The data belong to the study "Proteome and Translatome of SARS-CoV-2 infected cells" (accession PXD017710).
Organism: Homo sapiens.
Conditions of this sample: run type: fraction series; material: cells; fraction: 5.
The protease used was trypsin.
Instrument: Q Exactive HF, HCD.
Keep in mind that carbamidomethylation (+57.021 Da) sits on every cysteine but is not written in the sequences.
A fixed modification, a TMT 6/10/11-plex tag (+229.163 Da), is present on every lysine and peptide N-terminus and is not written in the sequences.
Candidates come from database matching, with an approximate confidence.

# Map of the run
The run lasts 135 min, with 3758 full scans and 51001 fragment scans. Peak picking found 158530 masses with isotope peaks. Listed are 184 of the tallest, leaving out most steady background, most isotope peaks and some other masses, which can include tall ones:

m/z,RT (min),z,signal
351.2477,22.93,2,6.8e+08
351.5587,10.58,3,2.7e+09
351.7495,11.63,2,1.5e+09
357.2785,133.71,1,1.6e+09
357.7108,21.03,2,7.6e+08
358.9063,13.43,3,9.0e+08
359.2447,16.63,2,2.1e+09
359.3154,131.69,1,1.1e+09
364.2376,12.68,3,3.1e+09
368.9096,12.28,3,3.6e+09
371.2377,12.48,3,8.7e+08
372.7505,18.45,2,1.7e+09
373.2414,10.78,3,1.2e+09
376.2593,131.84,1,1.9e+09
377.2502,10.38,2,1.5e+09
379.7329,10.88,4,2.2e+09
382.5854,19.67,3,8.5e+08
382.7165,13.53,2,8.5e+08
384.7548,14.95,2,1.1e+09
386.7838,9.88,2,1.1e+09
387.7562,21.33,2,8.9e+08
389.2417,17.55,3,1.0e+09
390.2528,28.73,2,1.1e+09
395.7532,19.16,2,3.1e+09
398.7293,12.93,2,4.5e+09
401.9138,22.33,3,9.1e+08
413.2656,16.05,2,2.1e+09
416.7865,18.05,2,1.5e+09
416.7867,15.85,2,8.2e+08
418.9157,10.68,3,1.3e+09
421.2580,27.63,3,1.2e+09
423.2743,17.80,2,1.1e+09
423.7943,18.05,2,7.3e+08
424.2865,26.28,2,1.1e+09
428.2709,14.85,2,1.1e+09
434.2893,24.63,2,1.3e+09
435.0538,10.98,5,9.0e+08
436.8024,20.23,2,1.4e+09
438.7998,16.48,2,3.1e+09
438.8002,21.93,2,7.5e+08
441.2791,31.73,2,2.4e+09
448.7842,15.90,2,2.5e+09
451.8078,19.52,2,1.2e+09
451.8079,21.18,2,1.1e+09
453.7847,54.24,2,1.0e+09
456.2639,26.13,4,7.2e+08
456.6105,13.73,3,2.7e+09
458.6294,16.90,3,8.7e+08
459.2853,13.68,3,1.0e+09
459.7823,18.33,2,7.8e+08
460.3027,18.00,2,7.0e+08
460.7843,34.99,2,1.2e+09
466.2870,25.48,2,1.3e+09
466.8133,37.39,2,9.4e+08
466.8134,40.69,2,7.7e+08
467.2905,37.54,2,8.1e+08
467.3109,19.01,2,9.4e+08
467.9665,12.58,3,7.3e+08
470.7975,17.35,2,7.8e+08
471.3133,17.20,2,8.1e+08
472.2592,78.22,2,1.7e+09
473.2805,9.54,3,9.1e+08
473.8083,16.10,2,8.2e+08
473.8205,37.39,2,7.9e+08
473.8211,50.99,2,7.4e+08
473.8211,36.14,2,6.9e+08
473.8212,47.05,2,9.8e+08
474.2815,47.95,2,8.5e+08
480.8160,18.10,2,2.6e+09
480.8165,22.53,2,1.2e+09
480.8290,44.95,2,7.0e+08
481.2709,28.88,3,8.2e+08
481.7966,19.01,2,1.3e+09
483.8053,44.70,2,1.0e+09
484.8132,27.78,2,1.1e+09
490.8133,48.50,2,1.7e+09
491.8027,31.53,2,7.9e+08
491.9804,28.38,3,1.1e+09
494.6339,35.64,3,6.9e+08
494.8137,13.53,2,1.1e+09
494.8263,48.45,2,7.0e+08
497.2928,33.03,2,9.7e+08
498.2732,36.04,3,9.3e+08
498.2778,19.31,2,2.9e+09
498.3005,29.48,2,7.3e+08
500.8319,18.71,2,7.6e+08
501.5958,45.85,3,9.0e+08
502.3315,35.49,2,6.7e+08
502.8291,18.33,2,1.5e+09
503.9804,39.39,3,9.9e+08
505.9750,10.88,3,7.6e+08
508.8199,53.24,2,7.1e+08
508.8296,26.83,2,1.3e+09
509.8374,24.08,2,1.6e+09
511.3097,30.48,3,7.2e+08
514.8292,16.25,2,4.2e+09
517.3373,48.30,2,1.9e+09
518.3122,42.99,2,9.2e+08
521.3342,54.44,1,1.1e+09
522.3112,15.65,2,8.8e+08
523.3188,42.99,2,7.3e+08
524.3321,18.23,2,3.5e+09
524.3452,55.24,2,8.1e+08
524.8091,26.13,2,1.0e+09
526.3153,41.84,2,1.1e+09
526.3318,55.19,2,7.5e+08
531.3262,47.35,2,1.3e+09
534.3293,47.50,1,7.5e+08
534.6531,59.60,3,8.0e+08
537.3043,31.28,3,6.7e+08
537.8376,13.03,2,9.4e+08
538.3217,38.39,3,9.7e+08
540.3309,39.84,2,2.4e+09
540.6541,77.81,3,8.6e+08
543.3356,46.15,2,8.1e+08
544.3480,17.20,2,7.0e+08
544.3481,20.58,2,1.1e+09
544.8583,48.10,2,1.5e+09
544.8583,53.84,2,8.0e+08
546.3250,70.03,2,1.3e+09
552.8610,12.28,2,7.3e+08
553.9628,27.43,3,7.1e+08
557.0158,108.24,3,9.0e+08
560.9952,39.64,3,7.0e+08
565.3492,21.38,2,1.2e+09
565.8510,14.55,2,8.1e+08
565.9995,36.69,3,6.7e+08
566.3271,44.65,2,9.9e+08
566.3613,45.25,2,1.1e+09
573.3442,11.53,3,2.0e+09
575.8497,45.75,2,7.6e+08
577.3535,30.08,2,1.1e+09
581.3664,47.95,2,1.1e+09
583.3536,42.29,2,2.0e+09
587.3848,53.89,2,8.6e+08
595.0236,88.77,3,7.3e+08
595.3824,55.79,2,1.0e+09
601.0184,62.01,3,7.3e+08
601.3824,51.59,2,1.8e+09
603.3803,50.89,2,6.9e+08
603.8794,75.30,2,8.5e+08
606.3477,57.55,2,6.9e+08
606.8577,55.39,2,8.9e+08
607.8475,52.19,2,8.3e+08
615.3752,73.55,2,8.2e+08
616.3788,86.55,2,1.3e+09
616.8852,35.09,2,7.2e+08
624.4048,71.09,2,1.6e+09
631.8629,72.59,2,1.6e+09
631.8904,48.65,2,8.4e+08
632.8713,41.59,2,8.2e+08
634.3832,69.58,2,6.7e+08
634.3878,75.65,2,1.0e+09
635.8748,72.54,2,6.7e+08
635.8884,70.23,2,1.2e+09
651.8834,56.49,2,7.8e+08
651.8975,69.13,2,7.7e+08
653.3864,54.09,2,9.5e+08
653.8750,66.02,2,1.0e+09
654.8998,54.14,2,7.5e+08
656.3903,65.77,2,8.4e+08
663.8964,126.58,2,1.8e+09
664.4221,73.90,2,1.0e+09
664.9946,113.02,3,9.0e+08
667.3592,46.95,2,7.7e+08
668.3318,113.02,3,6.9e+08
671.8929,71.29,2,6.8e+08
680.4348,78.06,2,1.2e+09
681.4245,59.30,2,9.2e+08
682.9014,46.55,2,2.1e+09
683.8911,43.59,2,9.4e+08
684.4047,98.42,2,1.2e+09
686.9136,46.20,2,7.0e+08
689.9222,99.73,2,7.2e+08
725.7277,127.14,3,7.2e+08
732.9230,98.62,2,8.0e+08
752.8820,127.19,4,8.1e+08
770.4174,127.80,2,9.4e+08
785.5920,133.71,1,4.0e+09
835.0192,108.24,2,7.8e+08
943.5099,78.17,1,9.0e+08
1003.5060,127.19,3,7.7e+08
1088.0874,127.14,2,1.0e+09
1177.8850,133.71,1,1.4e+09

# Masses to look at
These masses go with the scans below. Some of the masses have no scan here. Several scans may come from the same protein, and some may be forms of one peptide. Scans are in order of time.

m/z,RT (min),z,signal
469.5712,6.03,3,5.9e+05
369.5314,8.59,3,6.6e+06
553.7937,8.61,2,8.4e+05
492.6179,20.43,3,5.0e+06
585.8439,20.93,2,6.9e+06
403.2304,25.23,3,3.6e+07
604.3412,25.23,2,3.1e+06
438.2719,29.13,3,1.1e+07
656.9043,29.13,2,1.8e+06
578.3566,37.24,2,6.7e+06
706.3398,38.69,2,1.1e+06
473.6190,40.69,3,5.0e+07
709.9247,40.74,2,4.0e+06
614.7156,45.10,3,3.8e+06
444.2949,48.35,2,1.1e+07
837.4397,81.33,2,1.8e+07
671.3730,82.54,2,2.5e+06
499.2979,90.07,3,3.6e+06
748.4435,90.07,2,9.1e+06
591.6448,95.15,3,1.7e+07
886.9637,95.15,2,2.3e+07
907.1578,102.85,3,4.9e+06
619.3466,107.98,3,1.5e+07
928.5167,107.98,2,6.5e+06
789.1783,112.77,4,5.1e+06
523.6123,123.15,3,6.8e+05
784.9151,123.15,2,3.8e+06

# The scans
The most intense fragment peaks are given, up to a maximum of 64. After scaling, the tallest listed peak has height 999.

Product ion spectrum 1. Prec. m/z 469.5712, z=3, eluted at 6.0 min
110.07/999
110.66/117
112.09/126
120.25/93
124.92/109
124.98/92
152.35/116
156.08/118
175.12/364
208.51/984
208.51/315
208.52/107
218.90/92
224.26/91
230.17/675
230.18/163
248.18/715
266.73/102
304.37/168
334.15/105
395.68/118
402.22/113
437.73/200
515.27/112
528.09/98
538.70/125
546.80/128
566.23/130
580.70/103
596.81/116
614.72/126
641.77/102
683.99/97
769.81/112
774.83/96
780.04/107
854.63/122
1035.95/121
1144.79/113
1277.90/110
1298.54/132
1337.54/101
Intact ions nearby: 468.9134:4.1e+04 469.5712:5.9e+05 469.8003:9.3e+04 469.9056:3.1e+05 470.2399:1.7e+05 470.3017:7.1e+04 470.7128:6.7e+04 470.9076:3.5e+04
Peak annotations: -
Possible identities: none found

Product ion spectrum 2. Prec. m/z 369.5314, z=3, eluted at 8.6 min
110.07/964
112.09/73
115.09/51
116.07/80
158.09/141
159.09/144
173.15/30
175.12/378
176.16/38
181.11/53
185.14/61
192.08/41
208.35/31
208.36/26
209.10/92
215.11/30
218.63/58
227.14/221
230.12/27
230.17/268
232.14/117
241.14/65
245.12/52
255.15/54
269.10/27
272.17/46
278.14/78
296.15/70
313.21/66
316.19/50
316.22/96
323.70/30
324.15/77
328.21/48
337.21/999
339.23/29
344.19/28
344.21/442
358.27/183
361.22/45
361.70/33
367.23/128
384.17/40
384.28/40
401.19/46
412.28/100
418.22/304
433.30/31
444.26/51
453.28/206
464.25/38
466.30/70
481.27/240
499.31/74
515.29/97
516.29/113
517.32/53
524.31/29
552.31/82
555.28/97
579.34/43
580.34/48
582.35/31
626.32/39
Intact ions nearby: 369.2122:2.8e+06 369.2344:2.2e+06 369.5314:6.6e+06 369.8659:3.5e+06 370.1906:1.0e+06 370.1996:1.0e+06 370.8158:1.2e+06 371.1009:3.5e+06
Peak annotations: 175.12 is y1 +R, 232.14 is y2 +G, 418.22 is y3 +W, 555.28 is y4 +H, 278.14 is y4^2, 626.32 is y5 +A, 344.21 is b1 +N, 481.27 is b2 +H, 241.14 is b2^2, 552.31 is b3 +A, 158.09 is y1-17, 215.11 is y2-17, 401.19 is y3-17, 464.25 is b2-17, 316.22 is a1, 453.28 is a2, 524.31 is a3, 181.11 is internal HA-28, 209.10 is internal HA, 296.15 is internal HW-28, 324.15 is internal HW, 110.07 is imm(H), 112.09 is imm(R-17), 159.09 is imm(W), 230.17 is tag ion
Possible identities:
1) NHAHWGR (confidence 99%)
From: Proton-coupled amino acid transporter 1 (SLC36A1, Q7Z2H8) (or a close relative)

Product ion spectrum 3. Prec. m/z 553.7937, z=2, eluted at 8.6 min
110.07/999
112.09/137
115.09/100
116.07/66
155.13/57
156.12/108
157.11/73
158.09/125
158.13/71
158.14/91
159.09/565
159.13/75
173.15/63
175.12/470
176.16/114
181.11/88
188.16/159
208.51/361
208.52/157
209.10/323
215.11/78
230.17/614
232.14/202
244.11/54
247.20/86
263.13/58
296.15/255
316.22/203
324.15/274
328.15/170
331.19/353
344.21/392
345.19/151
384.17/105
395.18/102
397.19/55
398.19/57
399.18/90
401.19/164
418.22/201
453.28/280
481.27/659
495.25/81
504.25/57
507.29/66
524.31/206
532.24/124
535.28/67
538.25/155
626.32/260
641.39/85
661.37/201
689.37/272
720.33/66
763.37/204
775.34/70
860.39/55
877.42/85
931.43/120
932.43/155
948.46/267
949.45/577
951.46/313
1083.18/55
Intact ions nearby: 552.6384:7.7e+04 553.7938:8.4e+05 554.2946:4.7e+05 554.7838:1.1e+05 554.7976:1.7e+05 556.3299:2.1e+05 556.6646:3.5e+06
Same neutral mass as scan 2, in a different charge state and at about the same time. Shared peaks include that scan's b1, b2, y1, y2, y3 and y5.
Peak annotations: 175.12 is y1 +R, 232.14 is y2 +G, 418.22 is y3 +W, 626.32 is y5 +AH, 763.37 is y6 +H, 344.21 is b1 +N, 481.27 is b2 +H, 689.37 is b4 +AH, 345.19 is b4^2, 157.11 is y1-18, 158.09 is y1-17, 215.11 is y2-17, 401.19 is y3-17, 538.25 is y4-17, 535.28 is b3-17, 316.22 is a1, 453.28 is a2, 524.31 is a3, 661.37 is a4, 181.11 is internal HA-28, 209.10 is internal HA, 244.11 is internal WG, 296.15 is internal HW-28, 324.15 is internal HW, 395.18 is internal AHW, 532.24 is internal HAHW, 110.07 is imm(H), 112.09 is imm(R-17), 159.09 is imm(W), 230.17 is tag ion
Possible identities:
1) NHAHWGR (confidence 95%)
From: Proton-coupled amino acid transporter 1 (SLC36A1, Q7Z2H8) (or a close relative)

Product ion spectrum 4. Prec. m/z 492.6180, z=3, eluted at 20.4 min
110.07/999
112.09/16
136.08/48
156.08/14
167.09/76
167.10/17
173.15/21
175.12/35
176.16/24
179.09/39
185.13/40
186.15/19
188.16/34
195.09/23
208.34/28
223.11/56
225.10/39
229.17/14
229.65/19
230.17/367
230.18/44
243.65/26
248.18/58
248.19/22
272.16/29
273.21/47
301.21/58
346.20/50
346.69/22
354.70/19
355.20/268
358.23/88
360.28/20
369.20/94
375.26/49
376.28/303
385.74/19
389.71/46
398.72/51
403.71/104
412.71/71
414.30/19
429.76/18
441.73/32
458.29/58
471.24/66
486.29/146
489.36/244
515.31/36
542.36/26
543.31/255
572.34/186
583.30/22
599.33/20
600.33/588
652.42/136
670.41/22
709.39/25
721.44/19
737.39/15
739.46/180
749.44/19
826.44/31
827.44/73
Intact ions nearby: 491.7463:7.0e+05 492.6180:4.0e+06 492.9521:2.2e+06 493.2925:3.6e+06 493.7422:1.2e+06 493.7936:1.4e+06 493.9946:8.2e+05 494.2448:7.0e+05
Peak annotations: 376.28 is y1 +K, 489.36 is y2 +L, 652.42 is y3 +Y, 739.46 is y4 +S, 301.21 is b1 +A, 358.23 is b2 +G, 486.29 is b3 +Q, 543.31 is b4 +G, 600.33 is b5 +G, 737.39 is b6 +H, 369.20 is b6^2, 412.71 is b7^2 +S, 721.44 is y4-18, 429.76 is y5-18^2, 583.30 is b5-17, 403.71 is b7-18^2, 273.21 is a1, 458.29 is a3, 515.31 is a4, 572.34 is a5, 709.39 is a6, 167.09 is internal GH-28, 195.09 is internal GH, 225.10 is internal HS, 110.07 is imm(H), 136.08 is imm(Y), 230.17 is tag ion
Possible identities:
1) AGQGGHSYLK (confidence 99%)
From: Magnesium transporter NIPA3 (NIPAL1, Q6NVV3)

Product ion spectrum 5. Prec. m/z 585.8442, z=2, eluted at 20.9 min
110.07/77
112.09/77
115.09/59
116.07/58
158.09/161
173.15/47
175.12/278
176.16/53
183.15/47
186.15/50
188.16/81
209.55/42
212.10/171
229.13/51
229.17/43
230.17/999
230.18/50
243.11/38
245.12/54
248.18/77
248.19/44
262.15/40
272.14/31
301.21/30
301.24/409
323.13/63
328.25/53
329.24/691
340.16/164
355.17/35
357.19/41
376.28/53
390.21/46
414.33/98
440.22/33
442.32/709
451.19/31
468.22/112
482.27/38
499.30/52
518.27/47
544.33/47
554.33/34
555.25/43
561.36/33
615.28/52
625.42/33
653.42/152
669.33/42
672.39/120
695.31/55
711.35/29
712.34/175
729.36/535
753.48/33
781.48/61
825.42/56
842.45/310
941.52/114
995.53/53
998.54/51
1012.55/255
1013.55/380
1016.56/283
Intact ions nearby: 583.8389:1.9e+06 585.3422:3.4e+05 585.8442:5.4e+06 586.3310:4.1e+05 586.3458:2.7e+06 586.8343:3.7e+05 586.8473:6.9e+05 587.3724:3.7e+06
Peak annotations: 175.12 is y1 +R, 262.15 is y2 +S, 390.21 is y3 +Q, 518.27 is y4 +Q, 729.36 is y6 +PN, 842.45 is y7 +I, 329.24 is b1 +V, 442.32 is b2 +I, 653.42 is b4 +PN, 781.48 is b5 +Q, 158.09 is y1-17, 245.12 is y2-17, 615.28 is y5-17, 711.35 is y6-18, 712.34 is y6-17, 825.42 is y7-17, 301.24 is a1, 414.33 is a2, 625.42 is a4, 753.48 is a5, 212.10 is internal PN, 243.11 is internal NQ, 340.16 is internal PNQ, 468.22 is internal PNQQ, 555.25 is internal PNQQS, 112.09 is imm(R-17), 230.17 is tag ion
Possible identities:
1) VIPNQQSR (confidence 99%)
From: 55 kDa erythrocyte membrane protein (MPP1, Q00013)

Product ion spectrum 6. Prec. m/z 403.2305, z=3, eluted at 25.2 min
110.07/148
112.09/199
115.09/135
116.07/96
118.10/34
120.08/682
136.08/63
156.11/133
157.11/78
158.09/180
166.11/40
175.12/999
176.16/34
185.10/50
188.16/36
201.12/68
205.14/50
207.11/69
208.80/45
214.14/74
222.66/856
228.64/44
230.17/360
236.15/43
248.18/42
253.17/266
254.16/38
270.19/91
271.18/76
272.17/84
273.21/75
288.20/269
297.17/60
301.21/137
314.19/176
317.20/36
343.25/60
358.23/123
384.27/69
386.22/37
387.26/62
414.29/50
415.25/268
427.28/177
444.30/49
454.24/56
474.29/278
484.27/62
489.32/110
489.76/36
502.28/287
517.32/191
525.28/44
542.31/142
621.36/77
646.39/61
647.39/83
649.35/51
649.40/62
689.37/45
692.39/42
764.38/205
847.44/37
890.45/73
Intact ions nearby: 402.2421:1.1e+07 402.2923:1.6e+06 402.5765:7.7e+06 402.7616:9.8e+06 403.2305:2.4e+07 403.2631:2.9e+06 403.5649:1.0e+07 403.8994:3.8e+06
Peak annotations: 175.12 is y1 +R, 166.11 is y2^2 +R, 444.30 is y3 +L, 222.66 is y3^2, 454.24 is y8^2, 301.21 is b1 +A, 358.23 is b2 +G, 415.25 is b3 +G, 502.28 is b4 +S, 649.35 is b5 +F, 764.38 is b6 +D, 157.11 is y1-18, 158.09 is y1-17, 314.19 is y2-17, 427.28 is y3-17, 214.14 is y3-17^2, 542.31 is y4-17, 689.37 is y5-17, 890.45 is y8-17, 484.27 is b4-18, 273.21 is a1, 387.26 is a3, 474.29 is a4, 621.36 is a5, 270.19 is internal LR, 112.09 is imm(R-17), 120.08 is imm(F), 230.17 is tag ion
Possible identities:
1) AGGSFDLRR (confidence 99%)
From: Synaptogyrin-2 (SYNGR2, O43760)

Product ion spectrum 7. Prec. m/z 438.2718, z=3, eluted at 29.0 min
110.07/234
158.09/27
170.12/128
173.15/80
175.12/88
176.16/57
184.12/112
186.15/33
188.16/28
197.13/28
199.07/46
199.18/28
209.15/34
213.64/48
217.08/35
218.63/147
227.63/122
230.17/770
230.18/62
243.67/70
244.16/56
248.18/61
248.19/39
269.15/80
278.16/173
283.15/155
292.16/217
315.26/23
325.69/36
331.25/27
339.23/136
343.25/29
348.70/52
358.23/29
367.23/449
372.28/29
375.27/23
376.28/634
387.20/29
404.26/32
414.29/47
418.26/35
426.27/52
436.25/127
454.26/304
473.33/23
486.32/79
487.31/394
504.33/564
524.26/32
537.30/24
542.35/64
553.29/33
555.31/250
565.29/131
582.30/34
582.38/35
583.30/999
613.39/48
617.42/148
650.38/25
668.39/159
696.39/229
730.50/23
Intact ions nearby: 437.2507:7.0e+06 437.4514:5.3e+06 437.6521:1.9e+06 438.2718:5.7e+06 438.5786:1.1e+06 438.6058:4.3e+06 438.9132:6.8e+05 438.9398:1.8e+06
Peak annotations: 376.28 is y1 +K, 504.33 is y2 +Q, 617.42 is y3 +L, 730.50 is y4 +L, 367.23 is b1 +H, 184.12 is b1^2, 454.26 is b2 +S, 227.63 is b2^2, 583.30 is b3 +E, 292.16 is b3^2, 696.39 is b4 +L, 348.70 is b4^2, 486.32 is y2-18, 487.31 is y2-17, 244.16 is y2-17^2, 436.25 is b2-18, 218.63 is b2-18^2, 565.29 is b3-18, 283.15 is b3-18^2, 339.23 is a1, 426.27 is a2, 555.31 is a3, 668.39 is a4, 199.07 is internal SE-18, 217.08 is internal SE, 110.07 is imm(H), 230.17 is tag ion
Possible identities:
1) HSELLQK (confidence 99%)
From: Small ribosomal subunit protein bS1m (MRPS28, Q9Y2Q9)

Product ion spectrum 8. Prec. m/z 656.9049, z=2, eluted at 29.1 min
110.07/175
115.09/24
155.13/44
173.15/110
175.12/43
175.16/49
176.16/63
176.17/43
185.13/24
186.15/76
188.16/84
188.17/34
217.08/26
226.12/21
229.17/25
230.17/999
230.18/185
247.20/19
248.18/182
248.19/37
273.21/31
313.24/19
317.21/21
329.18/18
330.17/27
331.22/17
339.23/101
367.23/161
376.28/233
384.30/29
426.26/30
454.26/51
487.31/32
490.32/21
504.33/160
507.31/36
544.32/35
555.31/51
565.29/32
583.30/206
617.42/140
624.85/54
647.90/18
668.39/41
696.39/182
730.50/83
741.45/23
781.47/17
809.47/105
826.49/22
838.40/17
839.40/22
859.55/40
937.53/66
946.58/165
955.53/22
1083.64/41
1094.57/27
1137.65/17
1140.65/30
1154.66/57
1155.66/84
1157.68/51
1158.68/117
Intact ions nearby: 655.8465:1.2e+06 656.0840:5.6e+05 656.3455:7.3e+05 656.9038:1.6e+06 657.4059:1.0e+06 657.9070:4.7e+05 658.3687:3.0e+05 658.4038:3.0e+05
Same neutral mass as scan 7, at another charge and at about the same time. Shared peaks include scan 7's b1, b2, b3, b4, y1, y2, y3 and y4.
Peak annotations: 376.28 is y1 +K, 504.33 is y2 +Q, 617.42 is y3 +L, 730.50 is y4 +L, 859.55 is y5 +E, 946.58 is y6 +S, 367.23 is b1 +H, 454.26 is b2 +S, 583.30 is b3 +E, 696.39 is b4 +L, 809.47 is b5 +L, 937.53 is b6 +Q, 487.31 is y2-17, 565.29 is b3-18, 339.23 is a1, 426.26 is a2, 555.31 is a3, 668.39 is a4, 781.47 is a5, 647.90 is precursor-18^2, 217.08 is internal SE, 330.17 is internal SEL, 110.07 is imm(H), 230.17 is tag ion
Possible identities:
1) HSELLQK (confidence 99%)
From: Small ribosomal subunit protein bS1m (MRPS28, Q9Y2Q9)

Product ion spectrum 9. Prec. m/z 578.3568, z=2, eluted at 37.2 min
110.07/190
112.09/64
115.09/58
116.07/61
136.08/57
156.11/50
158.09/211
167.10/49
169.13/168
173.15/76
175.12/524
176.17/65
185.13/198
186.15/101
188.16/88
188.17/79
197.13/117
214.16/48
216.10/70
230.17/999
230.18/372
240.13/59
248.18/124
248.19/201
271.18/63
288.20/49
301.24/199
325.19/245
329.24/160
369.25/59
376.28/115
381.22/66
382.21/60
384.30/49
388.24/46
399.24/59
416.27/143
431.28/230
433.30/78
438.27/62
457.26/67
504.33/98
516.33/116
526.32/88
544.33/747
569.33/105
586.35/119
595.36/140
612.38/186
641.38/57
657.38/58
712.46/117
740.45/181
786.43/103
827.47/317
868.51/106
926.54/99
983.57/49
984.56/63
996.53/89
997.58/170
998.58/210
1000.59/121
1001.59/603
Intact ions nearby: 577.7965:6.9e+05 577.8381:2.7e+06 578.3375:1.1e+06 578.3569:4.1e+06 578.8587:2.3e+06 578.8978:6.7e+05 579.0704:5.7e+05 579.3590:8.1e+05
Peak annotations: 175.12 is y1 +R, 288.20 is y2 +L, 612.38 is y5 +PVQ, 827.47 is y7 +SQ, 329.24 is b1 +V, 416.27 is b2 +S, 544.33 is b3 +Q, 641.38 is b4 +P, 740.45 is b5 +V, 868.51 is b6 +Q, 158.09 is y1-17, 271.18 is y2-17, 399.24 is y3-17, 595.36 is y5-17, 526.32 is b3-18, 301.24 is a1, 516.33 is a3, 712.46 is a5, 325.19 is internal QPV, 438.27 is internal PVQL, 112.09 is imm(R-17), 230.17 is tag ion
Possible identities:
1) VSQPVQLR (confidence 99%)
From: Kinesin-like protein KIF1B (KIF1B, O60333)

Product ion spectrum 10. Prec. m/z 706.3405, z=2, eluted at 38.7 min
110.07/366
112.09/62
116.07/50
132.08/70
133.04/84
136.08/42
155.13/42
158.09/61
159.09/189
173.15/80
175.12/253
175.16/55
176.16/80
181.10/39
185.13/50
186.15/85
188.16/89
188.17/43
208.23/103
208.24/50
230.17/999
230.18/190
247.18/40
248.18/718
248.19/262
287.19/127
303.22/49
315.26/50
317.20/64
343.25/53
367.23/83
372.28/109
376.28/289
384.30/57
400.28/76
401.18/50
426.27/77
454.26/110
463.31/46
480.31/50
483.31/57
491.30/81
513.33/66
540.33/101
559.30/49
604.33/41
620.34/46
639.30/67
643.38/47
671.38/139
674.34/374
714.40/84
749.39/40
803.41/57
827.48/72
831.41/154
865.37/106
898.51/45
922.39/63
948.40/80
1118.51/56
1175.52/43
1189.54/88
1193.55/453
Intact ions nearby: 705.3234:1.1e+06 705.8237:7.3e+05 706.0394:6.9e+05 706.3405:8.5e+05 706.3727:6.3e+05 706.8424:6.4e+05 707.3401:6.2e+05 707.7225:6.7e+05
Peak annotations: 175.12 is y1 +R, 865.37 is y7, 287.19 is b1 +G, 400.28 is b2 +L, 604.33 is b4 +M(+15.99)G, 158.09 is y1-17, 401.18 is y3-17, 948.40 is y8-64, 483.31 is b3-64, 540.33 is b4-64, 671.38 is b5-64, 831.41 is b6-64, 372.28 is a2, 674.34 is precursor-64^2, 112.09 is imm(R-17), 133.04 is imm(C(cam)), 230.17 is tag ion
Possible identities:
1) GLM(+15.99)GMCVNER (confidence 70%)
From: Peptidyl-prolyl cis-trans isomerase FKBP10 (FKBP10, Q96AY3), if the peptide is right

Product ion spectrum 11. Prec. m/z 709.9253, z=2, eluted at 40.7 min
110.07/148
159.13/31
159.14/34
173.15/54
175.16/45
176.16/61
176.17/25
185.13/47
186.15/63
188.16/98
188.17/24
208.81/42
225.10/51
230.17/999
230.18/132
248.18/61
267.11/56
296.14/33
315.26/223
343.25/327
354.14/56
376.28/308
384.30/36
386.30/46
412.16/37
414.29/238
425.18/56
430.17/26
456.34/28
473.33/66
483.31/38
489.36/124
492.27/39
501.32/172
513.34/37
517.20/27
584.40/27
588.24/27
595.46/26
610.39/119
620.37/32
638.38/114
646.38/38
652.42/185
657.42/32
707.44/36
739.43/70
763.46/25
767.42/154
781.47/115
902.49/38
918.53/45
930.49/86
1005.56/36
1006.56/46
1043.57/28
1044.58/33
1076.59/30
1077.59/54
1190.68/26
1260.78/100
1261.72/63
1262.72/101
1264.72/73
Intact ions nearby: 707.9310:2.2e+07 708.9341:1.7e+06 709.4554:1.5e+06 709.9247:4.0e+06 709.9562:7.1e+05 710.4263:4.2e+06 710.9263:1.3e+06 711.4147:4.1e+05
Peak annotations: 376.28 is y1 +K, 489.36 is y2 +L, 652.42 is y3 +Y, 781.47 is y4 +E, 918.53 is y5 +H, 1005.56 is y6 +S, 1076.59 is y7 +A, 343.25 is b1 +L, 414.29 is b2 +A, 501.32 is b3 +S, 638.38 is b4 +H, 767.42 is b5 +E, 930.49 is b6 +Y, 1043.57 is b7 +L, 763.46 is y4-18, 483.31 is b3-18, 620.37 is b4-18, 315.26 is a1, 386.30 is a2, 473.33 is a3, 610.39 is a4, 739.43 is a5, 902.49 is a6, 225.10 is internal SH, 267.11 is internal HE, 296.14 is internal ASH, 354.14 is internal SHE, 412.16 is internal HEY-18, 425.18 is internal ASHE, 430.17 is internal HEY, 517.20 is internal SHEY, 110.07 is imm(H), 230.17 is tag ion, 1044.58 is b7 13C
Possible identities:
1) LASHEYLK (confidence 99%)
From: Lactadherin (MFGE8, Q08431)

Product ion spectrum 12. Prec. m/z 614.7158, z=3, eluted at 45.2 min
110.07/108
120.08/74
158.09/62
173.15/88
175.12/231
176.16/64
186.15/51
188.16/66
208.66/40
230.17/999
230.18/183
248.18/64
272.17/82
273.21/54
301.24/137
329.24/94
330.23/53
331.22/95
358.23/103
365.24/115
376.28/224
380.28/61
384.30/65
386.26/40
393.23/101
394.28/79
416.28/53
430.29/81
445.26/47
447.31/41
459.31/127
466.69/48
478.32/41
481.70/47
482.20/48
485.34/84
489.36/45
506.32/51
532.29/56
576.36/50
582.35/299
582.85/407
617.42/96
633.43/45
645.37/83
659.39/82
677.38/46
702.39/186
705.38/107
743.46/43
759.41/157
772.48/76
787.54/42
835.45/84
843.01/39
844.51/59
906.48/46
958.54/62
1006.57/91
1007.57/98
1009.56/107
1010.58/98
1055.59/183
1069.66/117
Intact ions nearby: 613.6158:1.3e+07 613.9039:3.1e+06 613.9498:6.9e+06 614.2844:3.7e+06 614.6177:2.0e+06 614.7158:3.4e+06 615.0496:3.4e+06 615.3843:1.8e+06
Peak annotations: 376.28 is y1 +K, 489.36 is y2 +L, 617.42 is y3 +Q, 958.54 is y6 +PED, 1055.59 is y7 +P, 331.22 is b1 +T, 430.29 is b2 +V, 787.54 is b3 +K, 394.28 is b3^2, 230.17 is tag ion
Possible identities:
1) TVKPPEDQLK (confidence 90%)
From: Probable helicase with zinc finger domain (HELZ, P42694)

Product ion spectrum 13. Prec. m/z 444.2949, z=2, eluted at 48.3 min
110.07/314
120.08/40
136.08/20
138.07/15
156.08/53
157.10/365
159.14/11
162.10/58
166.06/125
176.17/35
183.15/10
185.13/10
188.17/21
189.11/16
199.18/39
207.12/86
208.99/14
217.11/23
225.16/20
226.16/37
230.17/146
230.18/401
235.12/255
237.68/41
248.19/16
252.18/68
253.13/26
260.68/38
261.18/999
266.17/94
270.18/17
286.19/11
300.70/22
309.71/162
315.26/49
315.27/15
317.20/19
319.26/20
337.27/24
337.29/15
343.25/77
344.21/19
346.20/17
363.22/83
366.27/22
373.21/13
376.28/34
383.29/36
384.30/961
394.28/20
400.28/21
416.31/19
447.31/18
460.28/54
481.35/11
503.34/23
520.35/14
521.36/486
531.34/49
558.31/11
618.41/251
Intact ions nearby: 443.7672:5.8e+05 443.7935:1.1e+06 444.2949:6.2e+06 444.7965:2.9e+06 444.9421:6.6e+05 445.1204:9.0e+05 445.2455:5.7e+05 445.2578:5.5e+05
Peak annotations: -
Possible identities: no reliable match

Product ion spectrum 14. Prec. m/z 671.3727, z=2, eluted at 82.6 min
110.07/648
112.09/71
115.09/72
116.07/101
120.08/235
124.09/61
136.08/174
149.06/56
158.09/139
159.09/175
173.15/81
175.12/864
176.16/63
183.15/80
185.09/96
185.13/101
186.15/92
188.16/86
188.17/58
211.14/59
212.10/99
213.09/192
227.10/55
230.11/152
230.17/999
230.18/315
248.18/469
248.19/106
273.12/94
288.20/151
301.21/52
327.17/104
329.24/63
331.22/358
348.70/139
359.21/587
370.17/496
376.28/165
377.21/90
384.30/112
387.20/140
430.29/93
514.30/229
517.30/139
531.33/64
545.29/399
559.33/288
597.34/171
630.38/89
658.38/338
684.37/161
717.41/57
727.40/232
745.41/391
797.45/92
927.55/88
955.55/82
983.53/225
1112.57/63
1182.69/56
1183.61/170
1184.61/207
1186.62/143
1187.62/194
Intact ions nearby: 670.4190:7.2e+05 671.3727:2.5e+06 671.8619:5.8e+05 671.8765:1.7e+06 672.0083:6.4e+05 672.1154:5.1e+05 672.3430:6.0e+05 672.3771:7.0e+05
Peak annotations: 175.12 is y1 +R, 387.20 is y3 +PD, 597.34 is y5 +PL, 684.37 is y6 +S, 797.45 is y7 +L, 983.53 is y8 +W, 359.21 is b1 +E, 545.29 is b2 +W, 658.38 is b3 +L, 745.41 is b4 +S, 955.55 is b6 +PL, 158.09 is y1-17, 273.12 is y2-17, 370.17 is y3-17, 727.40 is b4-18, 331.22 is a1, 517.30 is a2, 630.38 is a3, 717.41 is a4, 927.55 is a6, 183.15 is internal PL-28, 185.09 is internal SP, 211.14 is internal PL, 213.09 is internal PD, 112.09 is imm(R-17), 159.09 is imm(W), 230.17 is tag ion
Possible identities:
1) EWLSPLPDR (confidence 99%)
From: Protein IWS1 homolog (IWS1, Q96ST2)

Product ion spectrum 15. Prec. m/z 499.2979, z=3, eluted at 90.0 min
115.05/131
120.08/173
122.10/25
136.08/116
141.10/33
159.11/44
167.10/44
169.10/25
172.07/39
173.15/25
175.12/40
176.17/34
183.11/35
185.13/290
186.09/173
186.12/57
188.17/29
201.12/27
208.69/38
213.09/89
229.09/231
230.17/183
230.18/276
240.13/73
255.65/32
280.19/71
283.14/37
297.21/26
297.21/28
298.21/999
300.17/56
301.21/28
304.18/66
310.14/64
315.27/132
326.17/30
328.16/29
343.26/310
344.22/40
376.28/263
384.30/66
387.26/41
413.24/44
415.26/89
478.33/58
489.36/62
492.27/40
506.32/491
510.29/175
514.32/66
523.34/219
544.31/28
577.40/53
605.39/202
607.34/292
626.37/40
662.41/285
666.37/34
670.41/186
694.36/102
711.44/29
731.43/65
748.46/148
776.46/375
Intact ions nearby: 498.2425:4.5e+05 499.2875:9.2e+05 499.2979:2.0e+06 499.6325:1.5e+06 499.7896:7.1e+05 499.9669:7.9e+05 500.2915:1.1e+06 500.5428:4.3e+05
Peak annotations: 376.28 is y1 +K, 489.36 is y2 +L, 694.36 is b4, 666.37 is a4, 120.08 is imm(F), 230.17 is tag ion
Possible identities:
1) TSFEIAELK (confidence 90%)
From: YEATS domain-containing protein 4 (YEATS4, O95619)

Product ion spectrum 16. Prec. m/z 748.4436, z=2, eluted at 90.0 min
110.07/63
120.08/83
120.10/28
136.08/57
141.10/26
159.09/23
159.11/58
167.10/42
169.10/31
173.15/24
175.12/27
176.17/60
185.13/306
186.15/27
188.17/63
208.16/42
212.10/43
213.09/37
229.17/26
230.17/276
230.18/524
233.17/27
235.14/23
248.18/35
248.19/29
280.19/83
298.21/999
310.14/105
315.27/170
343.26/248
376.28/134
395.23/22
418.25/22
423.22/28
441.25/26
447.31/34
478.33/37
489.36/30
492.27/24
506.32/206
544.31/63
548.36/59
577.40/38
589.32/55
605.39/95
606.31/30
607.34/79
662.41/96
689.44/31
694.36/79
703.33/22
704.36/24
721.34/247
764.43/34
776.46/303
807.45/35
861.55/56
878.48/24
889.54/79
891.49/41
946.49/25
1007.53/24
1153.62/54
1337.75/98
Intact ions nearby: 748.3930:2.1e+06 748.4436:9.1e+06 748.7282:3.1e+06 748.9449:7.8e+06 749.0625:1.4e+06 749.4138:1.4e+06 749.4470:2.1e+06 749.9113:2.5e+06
The same neutral mass as scan 15, at another charge and at about the same time. Recurring here: that scan's b4, y1 and y2.
Peak annotations: 376.28 is y1 +K, 489.36 is y2 +L, 689.44 is y4 +AE, 418.25 is b2 +TS, 694.36 is b4 +FE, 807.45 is b5 +I, 878.48 is b6 +A, 1007.53 is b7 +E, 120.08 is imm(F), 230.17 is tag ion
Possible identities:
1) TSFEIAELK (confidence 90%)
From: YEATS domain-containing protein 4 (YEATS4, O95619)
Probably co-isolated: MSASDPNSSIFLTDTAK, charge 3, m/z 748.39; its peaks: 447.31 is y2, 548.36 is y3, 606.31 is b4, 721.34 is b5, 764.43 is y5

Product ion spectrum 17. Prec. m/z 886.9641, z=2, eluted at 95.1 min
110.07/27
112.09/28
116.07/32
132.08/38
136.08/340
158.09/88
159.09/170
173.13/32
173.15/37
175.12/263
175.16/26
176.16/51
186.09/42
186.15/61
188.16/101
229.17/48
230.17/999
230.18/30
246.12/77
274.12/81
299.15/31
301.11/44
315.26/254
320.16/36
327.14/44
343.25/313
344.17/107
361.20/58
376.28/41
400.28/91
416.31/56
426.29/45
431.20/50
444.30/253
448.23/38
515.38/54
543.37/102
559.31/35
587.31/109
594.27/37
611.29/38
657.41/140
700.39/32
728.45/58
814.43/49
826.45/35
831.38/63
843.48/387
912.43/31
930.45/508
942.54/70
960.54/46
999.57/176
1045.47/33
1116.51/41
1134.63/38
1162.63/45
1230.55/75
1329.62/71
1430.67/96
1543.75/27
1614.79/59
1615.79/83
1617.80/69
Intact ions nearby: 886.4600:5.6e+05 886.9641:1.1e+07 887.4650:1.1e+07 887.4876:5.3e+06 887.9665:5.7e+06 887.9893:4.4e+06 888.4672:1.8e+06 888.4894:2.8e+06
Peak annotations: 175.12 is y1 +R, 361.20 is y2 +W, 448.23 is y3 +S, 611.29 is y4 +Y, 831.38 is y6 +GY, 930.45 is y7 +V, 1045.47 is y8 +D, 1116.51 is y9 +A, 1230.55 is y10 +N, 1329.62 is y11 +V, 1430.67 is y12 +T, 343.25 is b1 +L, 444.30 is b2 +T, 543.37 is b3 +V, 657.41 is b4 +N, 728.45 is b5 +A, 843.48 is b6 +D, 942.54 is b7 +V, 999.57 is b8 +G, 1162.63 is b9 +Y, 158.09 is y1-17, 344.17 is y2-17, 431.20 is y3-17, 594.27 is y4-17, 912.43 is y7-18, 426.29 is b2-18, 826.45 is b6-17, 315.26 is a1, 416.31 is a2, 515.38 is a3, 1134.63 is a9, 186.09 is internal NA, 246.12 is internal SW-28, 274.12 is internal SW, 301.11 is internal NAD, 320.16 is internal VGY, 112.09 is imm(R-17), 136.08 is imm(Y), 159.09 is imm(W), 230.17 is tag ion
Possible identities:
1) LTVNADVGYYSWR (confidence 99%)
From: START domain-containing protein 10 (STARD10, Q9Y365)

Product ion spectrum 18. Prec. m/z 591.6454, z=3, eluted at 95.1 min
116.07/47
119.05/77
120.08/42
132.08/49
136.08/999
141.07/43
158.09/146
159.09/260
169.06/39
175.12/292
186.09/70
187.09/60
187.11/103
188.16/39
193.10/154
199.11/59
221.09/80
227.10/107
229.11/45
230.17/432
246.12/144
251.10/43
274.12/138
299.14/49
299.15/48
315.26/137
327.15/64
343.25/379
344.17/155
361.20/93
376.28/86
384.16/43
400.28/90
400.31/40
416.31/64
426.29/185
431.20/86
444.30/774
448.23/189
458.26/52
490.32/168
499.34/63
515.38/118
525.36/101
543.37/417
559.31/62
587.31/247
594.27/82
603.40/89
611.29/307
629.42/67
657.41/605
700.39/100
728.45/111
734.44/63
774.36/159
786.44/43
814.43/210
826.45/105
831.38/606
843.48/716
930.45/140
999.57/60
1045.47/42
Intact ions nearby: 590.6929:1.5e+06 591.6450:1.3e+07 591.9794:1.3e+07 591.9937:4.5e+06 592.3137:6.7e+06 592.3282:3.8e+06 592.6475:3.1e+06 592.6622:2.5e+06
The same neutral mass as scan 17, at another charge and at about the same time. Recurring here: scan 17's b8, y1, y2, y3, y4, y6, y7 and y8.
Peak annotations: 175.12 is y1 +R, 361.20 is y2 +W, 448.23 is y3 +S, 611.29 is y4 +Y, 774.36 is y5 +Y, 831.38 is y6 +G, 930.45 is y7 +V, 1045.47 is y8 +D, 343.25 is b1 +L, 444.30 is b2 +T, 543.37 is b3 +V, 657.41 is b4 +N, 728.45 is b5 +A, 843.48 is b6 +D, 999.57 is b8 +VG, 158.09 is y1-17, 344.17 is y2-17, 431.20 is y3-17, 594.27 is y4-17, 426.29 is b2-18, 525.36 is b3-18, 826.45 is b6-17, 315.26 is a1, 416.31 is a2, 515.38 is a3, 629.42 is a4, 186.09 is internal NA, 193.10 is internal GY-28, 221.09 is internal GY, 246.12 is internal SW-28, 251.10 is internal YS, 274.12 is internal SW, 384.16 is internal GYY, 136.08 is imm(Y), 159.09 is imm(W), 230.17 is tag ion
Possible identities:
1) LTVNADVGYYSWR (confidence 99%)
From: START domain-containing protein 10 (STARD10, Q9Y365)

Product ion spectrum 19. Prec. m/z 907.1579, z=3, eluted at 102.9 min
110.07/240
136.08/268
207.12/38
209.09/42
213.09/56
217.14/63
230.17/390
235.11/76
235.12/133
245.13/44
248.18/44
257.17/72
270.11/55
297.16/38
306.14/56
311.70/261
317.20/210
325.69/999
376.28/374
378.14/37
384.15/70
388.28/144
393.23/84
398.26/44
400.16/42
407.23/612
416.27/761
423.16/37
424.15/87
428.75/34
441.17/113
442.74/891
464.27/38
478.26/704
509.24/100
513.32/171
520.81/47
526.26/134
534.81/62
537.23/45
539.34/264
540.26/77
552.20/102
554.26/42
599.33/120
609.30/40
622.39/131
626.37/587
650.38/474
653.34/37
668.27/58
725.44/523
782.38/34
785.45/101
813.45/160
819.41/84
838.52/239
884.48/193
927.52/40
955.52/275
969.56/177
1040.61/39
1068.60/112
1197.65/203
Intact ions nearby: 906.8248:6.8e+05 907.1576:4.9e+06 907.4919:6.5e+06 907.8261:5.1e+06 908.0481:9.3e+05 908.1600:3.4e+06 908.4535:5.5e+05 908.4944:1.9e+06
Peak annotations: 376.28 is y1 +K, 539.34 is y2 +Y, 626.37 is y3 +S, 725.44 is y4 +V, 838.52 is y5 +I, 969.56 is y6 +M, 317.20 is b1 +S, 416.27 is b2 +V, 513.32 is b3 +P, 650.38 is b4 +H, 325.69 is b4^2, 813.45 is b5 +Y, 407.23 is b5^2, 884.48 is b6 +A, 442.74 is b6^2, 955.52 is b7 +A, 478.26 is b7^2, 1068.60 is b8 +I, 534.81 is b8^2, 1197.65 is b9 +E, 599.33 is b9^2, 819.41 is b14^2, 398.26 is b2-18, 782.38 is b13-17^2, 388.28 is a2, 622.39 is a4, 785.45 is a5, 927.52 is a7, 1040.61 is a8, 207.12 is internal PH-28, 213.09 is internal PD, 217.14 is internal LM-28, 235.11 is internal YA, 235.12 is internal PH, 245.13 is internal LM, 270.11 is internal PDG, 306.14 is internal YAA, 384.15 is internal PDGN, 441.17 is internal PDGNG, 540.26 is internal PHYAA, 554.26 is internal PDGNGL, 653.34 is internal PHYAAI, 110.07 is imm(H), 136.08 is imm(Y), 230.17 is tag ion
Possible identities:
1) SVPHYAAIEPDGNGLMIVSYK (confidence 99%)
From: NudC domain-containing protein 1 (NUDCD1, Q96RS6)

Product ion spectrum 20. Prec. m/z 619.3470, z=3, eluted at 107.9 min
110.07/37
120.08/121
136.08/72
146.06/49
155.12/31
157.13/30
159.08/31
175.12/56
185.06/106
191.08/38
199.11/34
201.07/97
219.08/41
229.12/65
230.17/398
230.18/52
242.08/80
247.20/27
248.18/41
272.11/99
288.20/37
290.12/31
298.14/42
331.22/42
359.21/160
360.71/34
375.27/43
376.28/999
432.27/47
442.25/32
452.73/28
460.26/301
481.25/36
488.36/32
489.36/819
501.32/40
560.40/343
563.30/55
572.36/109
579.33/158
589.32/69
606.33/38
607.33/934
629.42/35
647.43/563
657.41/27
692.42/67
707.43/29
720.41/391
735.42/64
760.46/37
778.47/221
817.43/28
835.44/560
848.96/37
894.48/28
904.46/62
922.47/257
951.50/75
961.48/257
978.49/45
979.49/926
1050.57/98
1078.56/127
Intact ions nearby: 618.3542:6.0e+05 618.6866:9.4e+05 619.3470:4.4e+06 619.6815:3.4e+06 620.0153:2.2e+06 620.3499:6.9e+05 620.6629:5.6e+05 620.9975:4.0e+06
Peak annotations: 376.28 is y1 +K, 489.36 is y2 +I, 560.40 is y3 +A, 647.43 is y4 +S, 778.47 is y5 +M, 359.21 is b1 +E, 460.26 is b2 +T, 607.33 is b3 +F, 720.41 is b4 +I, 835.44 is b5 +D, 922.47 is b6 +S, 979.49 is b7 +G, 1078.56 is b8 +V, 629.42 is y4-18, 760.46 is y5-18, 442.25 is b2-18, 589.32 is b3-18, 817.43 is b5-18, 904.46 is b6-18, 961.48 is b7-18, 331.22 is a1, 432.27 is a2, 579.33 is a3, 692.42 is a4, 894.48 is a6, 951.50 is a7, 1050.57 is a8, 159.08 is internal SA, 191.08 is internal MS-28, 201.07 is internal MS-18, 219.08 is internal MS, 229.12 is internal ID, 272.11 is internal MSA-18, 290.12 is internal MSA, 120.08 is imm(F), 230.17 is tag ion
Possible identities:
1) ETFIDSGVMSAIK (confidence 99%)
From: Protein IWS1 homolog (IWS1, Q96ST2)

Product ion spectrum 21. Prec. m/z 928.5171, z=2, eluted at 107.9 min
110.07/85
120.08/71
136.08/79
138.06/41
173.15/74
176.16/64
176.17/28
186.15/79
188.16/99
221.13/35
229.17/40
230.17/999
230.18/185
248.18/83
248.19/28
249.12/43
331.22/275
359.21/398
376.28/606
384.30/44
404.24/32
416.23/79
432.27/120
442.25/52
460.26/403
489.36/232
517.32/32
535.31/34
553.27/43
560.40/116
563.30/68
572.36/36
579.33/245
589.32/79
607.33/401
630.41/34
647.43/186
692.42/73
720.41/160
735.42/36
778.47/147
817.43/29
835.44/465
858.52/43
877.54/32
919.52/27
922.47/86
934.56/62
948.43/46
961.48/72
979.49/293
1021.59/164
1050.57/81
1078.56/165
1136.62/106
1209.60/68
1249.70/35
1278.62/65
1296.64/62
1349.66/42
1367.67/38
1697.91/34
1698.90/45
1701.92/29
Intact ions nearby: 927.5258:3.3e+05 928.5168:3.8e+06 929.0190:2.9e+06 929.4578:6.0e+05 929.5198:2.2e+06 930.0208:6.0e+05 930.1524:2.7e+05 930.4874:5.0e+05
Same neutral mass as scan 20, in a different charge state and at about the same time. Shared peaks include that scan's b6, b7, b8, y1, y2, y3, y4 and y5.
Peak annotations: 376.28 is y1 +K, 489.36 is y2 +I, 560.40 is y3 +A, 647.43 is y4 +S, 778.47 is y5 +M, 877.54 is y6 +V, 934.56 is y7 +G, 1021.59 is y8 +S, 1136.62 is y9 +D, 1249.70 is y10 +I, 359.21 is b1 +E, 460.26 is b2 +T, 607.33 is b3 +F, 720.41 is b4 +I, 835.44 is b5 +D, 922.47 is b6 +S, 979.49 is b7 +G, 1078.56 is b8 +V, 1209.60 is b9 +M, 1296.64 is b10 +S, 1367.67 is b11 +A, 630.41 is y4-17, 442.25 is b2-18, 589.32 is b3-18, 817.43 is b5-18, 961.48 is b7-18, 1278.62 is b10-18, 1349.66 is b11-18, 331.22 is a1, 432.27 is a2, 579.33 is a3, 692.42 is a4, 1050.57 is a8, 919.52 is precursor-18^2, 221.13 is internal TF-28, 249.12 is internal TF, 120.08 is imm(F), 230.17 is tag ion
Possible identities:
1) ETFIDSGVMSAIK (confidence 99%)
From: Protein IWS1 homolog (IWS1, Q96ST2)

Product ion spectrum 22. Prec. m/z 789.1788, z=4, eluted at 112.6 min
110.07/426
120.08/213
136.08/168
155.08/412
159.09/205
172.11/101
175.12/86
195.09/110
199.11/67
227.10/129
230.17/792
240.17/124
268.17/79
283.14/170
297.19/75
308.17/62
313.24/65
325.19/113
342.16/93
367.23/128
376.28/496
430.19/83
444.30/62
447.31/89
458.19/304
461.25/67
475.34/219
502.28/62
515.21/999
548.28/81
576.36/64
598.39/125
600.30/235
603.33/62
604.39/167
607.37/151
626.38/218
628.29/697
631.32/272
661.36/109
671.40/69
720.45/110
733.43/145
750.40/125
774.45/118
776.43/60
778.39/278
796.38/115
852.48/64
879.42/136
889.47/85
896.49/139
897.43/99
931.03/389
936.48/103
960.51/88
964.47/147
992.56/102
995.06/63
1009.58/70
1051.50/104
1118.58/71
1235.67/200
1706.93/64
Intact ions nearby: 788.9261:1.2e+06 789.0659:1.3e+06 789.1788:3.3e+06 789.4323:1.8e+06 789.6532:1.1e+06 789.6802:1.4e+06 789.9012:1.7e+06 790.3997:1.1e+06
Peak annotations: 376.28 is y1 +K, 447.31 is y2 +A, 576.36 is y3 +E, 776.43 is y5 +AE, 444.30 is b2 +TI, 607.37 is b3 +Y, 720.45 is b4 +I, 992.56 is b7 +SGQ, 136.08 is imm(Y), 230.17 is tag ion
Possible identities:
1) TIYISGQIGMDPSSGQLVSGGVAEEAK picked at isotope +1 (confidence 85%)
From: 2-iminobutanoate/2-iminopropanoate deaminase (RIDA, P52758)

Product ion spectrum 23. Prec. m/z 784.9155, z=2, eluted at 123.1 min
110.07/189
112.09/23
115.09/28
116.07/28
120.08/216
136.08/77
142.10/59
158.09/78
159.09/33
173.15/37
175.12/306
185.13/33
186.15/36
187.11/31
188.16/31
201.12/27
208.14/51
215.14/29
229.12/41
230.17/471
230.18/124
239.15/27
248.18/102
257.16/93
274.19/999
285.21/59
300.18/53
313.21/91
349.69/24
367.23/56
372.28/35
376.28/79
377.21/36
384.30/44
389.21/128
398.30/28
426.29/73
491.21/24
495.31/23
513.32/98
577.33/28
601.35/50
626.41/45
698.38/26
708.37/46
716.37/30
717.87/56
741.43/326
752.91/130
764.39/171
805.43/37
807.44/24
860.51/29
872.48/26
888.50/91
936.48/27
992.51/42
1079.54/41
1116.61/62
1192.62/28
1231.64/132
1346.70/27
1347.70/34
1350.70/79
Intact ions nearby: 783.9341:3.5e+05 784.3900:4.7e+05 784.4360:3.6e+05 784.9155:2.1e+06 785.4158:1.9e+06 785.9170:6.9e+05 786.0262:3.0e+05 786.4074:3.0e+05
Peak annotations: 175.12 is y1 +R, 274.19 is y2 +V, 389.21 is y3 +D, 764.39 is y6 +FLD, 992.51 is y8 +LD, 1079.54 is y9 +S, 1192.62 is y10 +L, 377.21 is b1 +M(+15.99), 577.33 is b3 +LS, 805.43 is b5 +LD, 158.09 is y1-17, 257.16 is y2-17, 426.29 is b2-64, 513.32 is b3-64, 626.41 is b4-64, 741.43 is b5-64, 888.50 is b6-64, 1116.61 is b8-64, 1231.64 is b9-64, 752.91 is precursor-64^2, 491.21 is internal DFLD, 112.09 is imm(R-17), 120.08 is imm(F), 230.17 is tag ion
Possible identities:
1) M(+15.99)LSLDFLDDVR (confidence 99%)
From: Signal peptidase complex catalytic subunit SEC11A (SEC11A, P67812)

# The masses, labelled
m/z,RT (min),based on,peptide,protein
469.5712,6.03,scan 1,unknown,-
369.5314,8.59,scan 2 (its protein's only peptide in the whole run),NHAHWGR,SLC36A1 (or a close relative) (rests on one peptide)
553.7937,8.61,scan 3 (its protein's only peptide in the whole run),NHAHWGR,SLC36A1 (or a close relative) (rests on one peptide)
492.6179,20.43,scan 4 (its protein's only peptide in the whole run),AGQGGHSYLK,NIPAL1 (rests on one peptide)
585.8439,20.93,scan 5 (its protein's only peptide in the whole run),VIPNQQSR,MPP1 (rests on one peptide)
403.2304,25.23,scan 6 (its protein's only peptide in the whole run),AGGSFDLRR,SYNGR2 (rests on one peptide)
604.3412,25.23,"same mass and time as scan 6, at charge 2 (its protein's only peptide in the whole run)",AGGSFDLRR,SYNGR2 (rests on one peptide)
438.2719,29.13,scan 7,HSELLQK,MRPS28
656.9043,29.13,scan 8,HSELLQK,MRPS28
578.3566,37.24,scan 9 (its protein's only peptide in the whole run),VSQPVQLR,KIF1B (rests on one peptide)
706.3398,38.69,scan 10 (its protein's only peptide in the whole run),GLM(+15.99)GMCVNER (uncertain),"FKBP10, if the peptide is right (rests on one peptide)"
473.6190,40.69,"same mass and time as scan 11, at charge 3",LASHEYLK,MFGE8
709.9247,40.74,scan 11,LASHEYLK,MFGE8
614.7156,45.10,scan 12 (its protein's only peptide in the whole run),TVKPPEDQLK,HELZ (rests on one peptide)
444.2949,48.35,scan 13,unknown,-
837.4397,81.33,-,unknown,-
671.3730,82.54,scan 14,EWLSPLPDR,IWS1
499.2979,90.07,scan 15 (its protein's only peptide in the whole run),TSFEIAELK,YEATS4 (rests on one peptide)
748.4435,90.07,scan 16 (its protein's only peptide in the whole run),TSFEIAELK,YEATS4 (rests on one peptide)
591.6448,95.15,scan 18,LTVNADVGYYSWR,STARD10
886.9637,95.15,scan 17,LTVNADVGYYSWR,STARD10
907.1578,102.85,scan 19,SVPHYAAIEPDGNGLMIVSYK,NUDCD1
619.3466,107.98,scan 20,ETFIDSGVMSAIK,IWS1
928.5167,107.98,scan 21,ETFIDSGVMSAIK,IWS1
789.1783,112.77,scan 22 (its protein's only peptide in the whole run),TIYISGQIGMDPSSGQLVSGGVAEEAK picked at isotope +1,RIDA (rests on one peptide)
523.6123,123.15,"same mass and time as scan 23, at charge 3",M(+15.99)LSLDFLDDVR,SEC11A
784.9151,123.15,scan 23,M(+15.99)LSLDFLDDVR,SEC11A

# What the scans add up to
- Scans 14, 20 and 21: 2 peptides of Protein IWS1 homolog (IWS1, Q96ST2). These scans cover residues 605-626 of its 819 residues.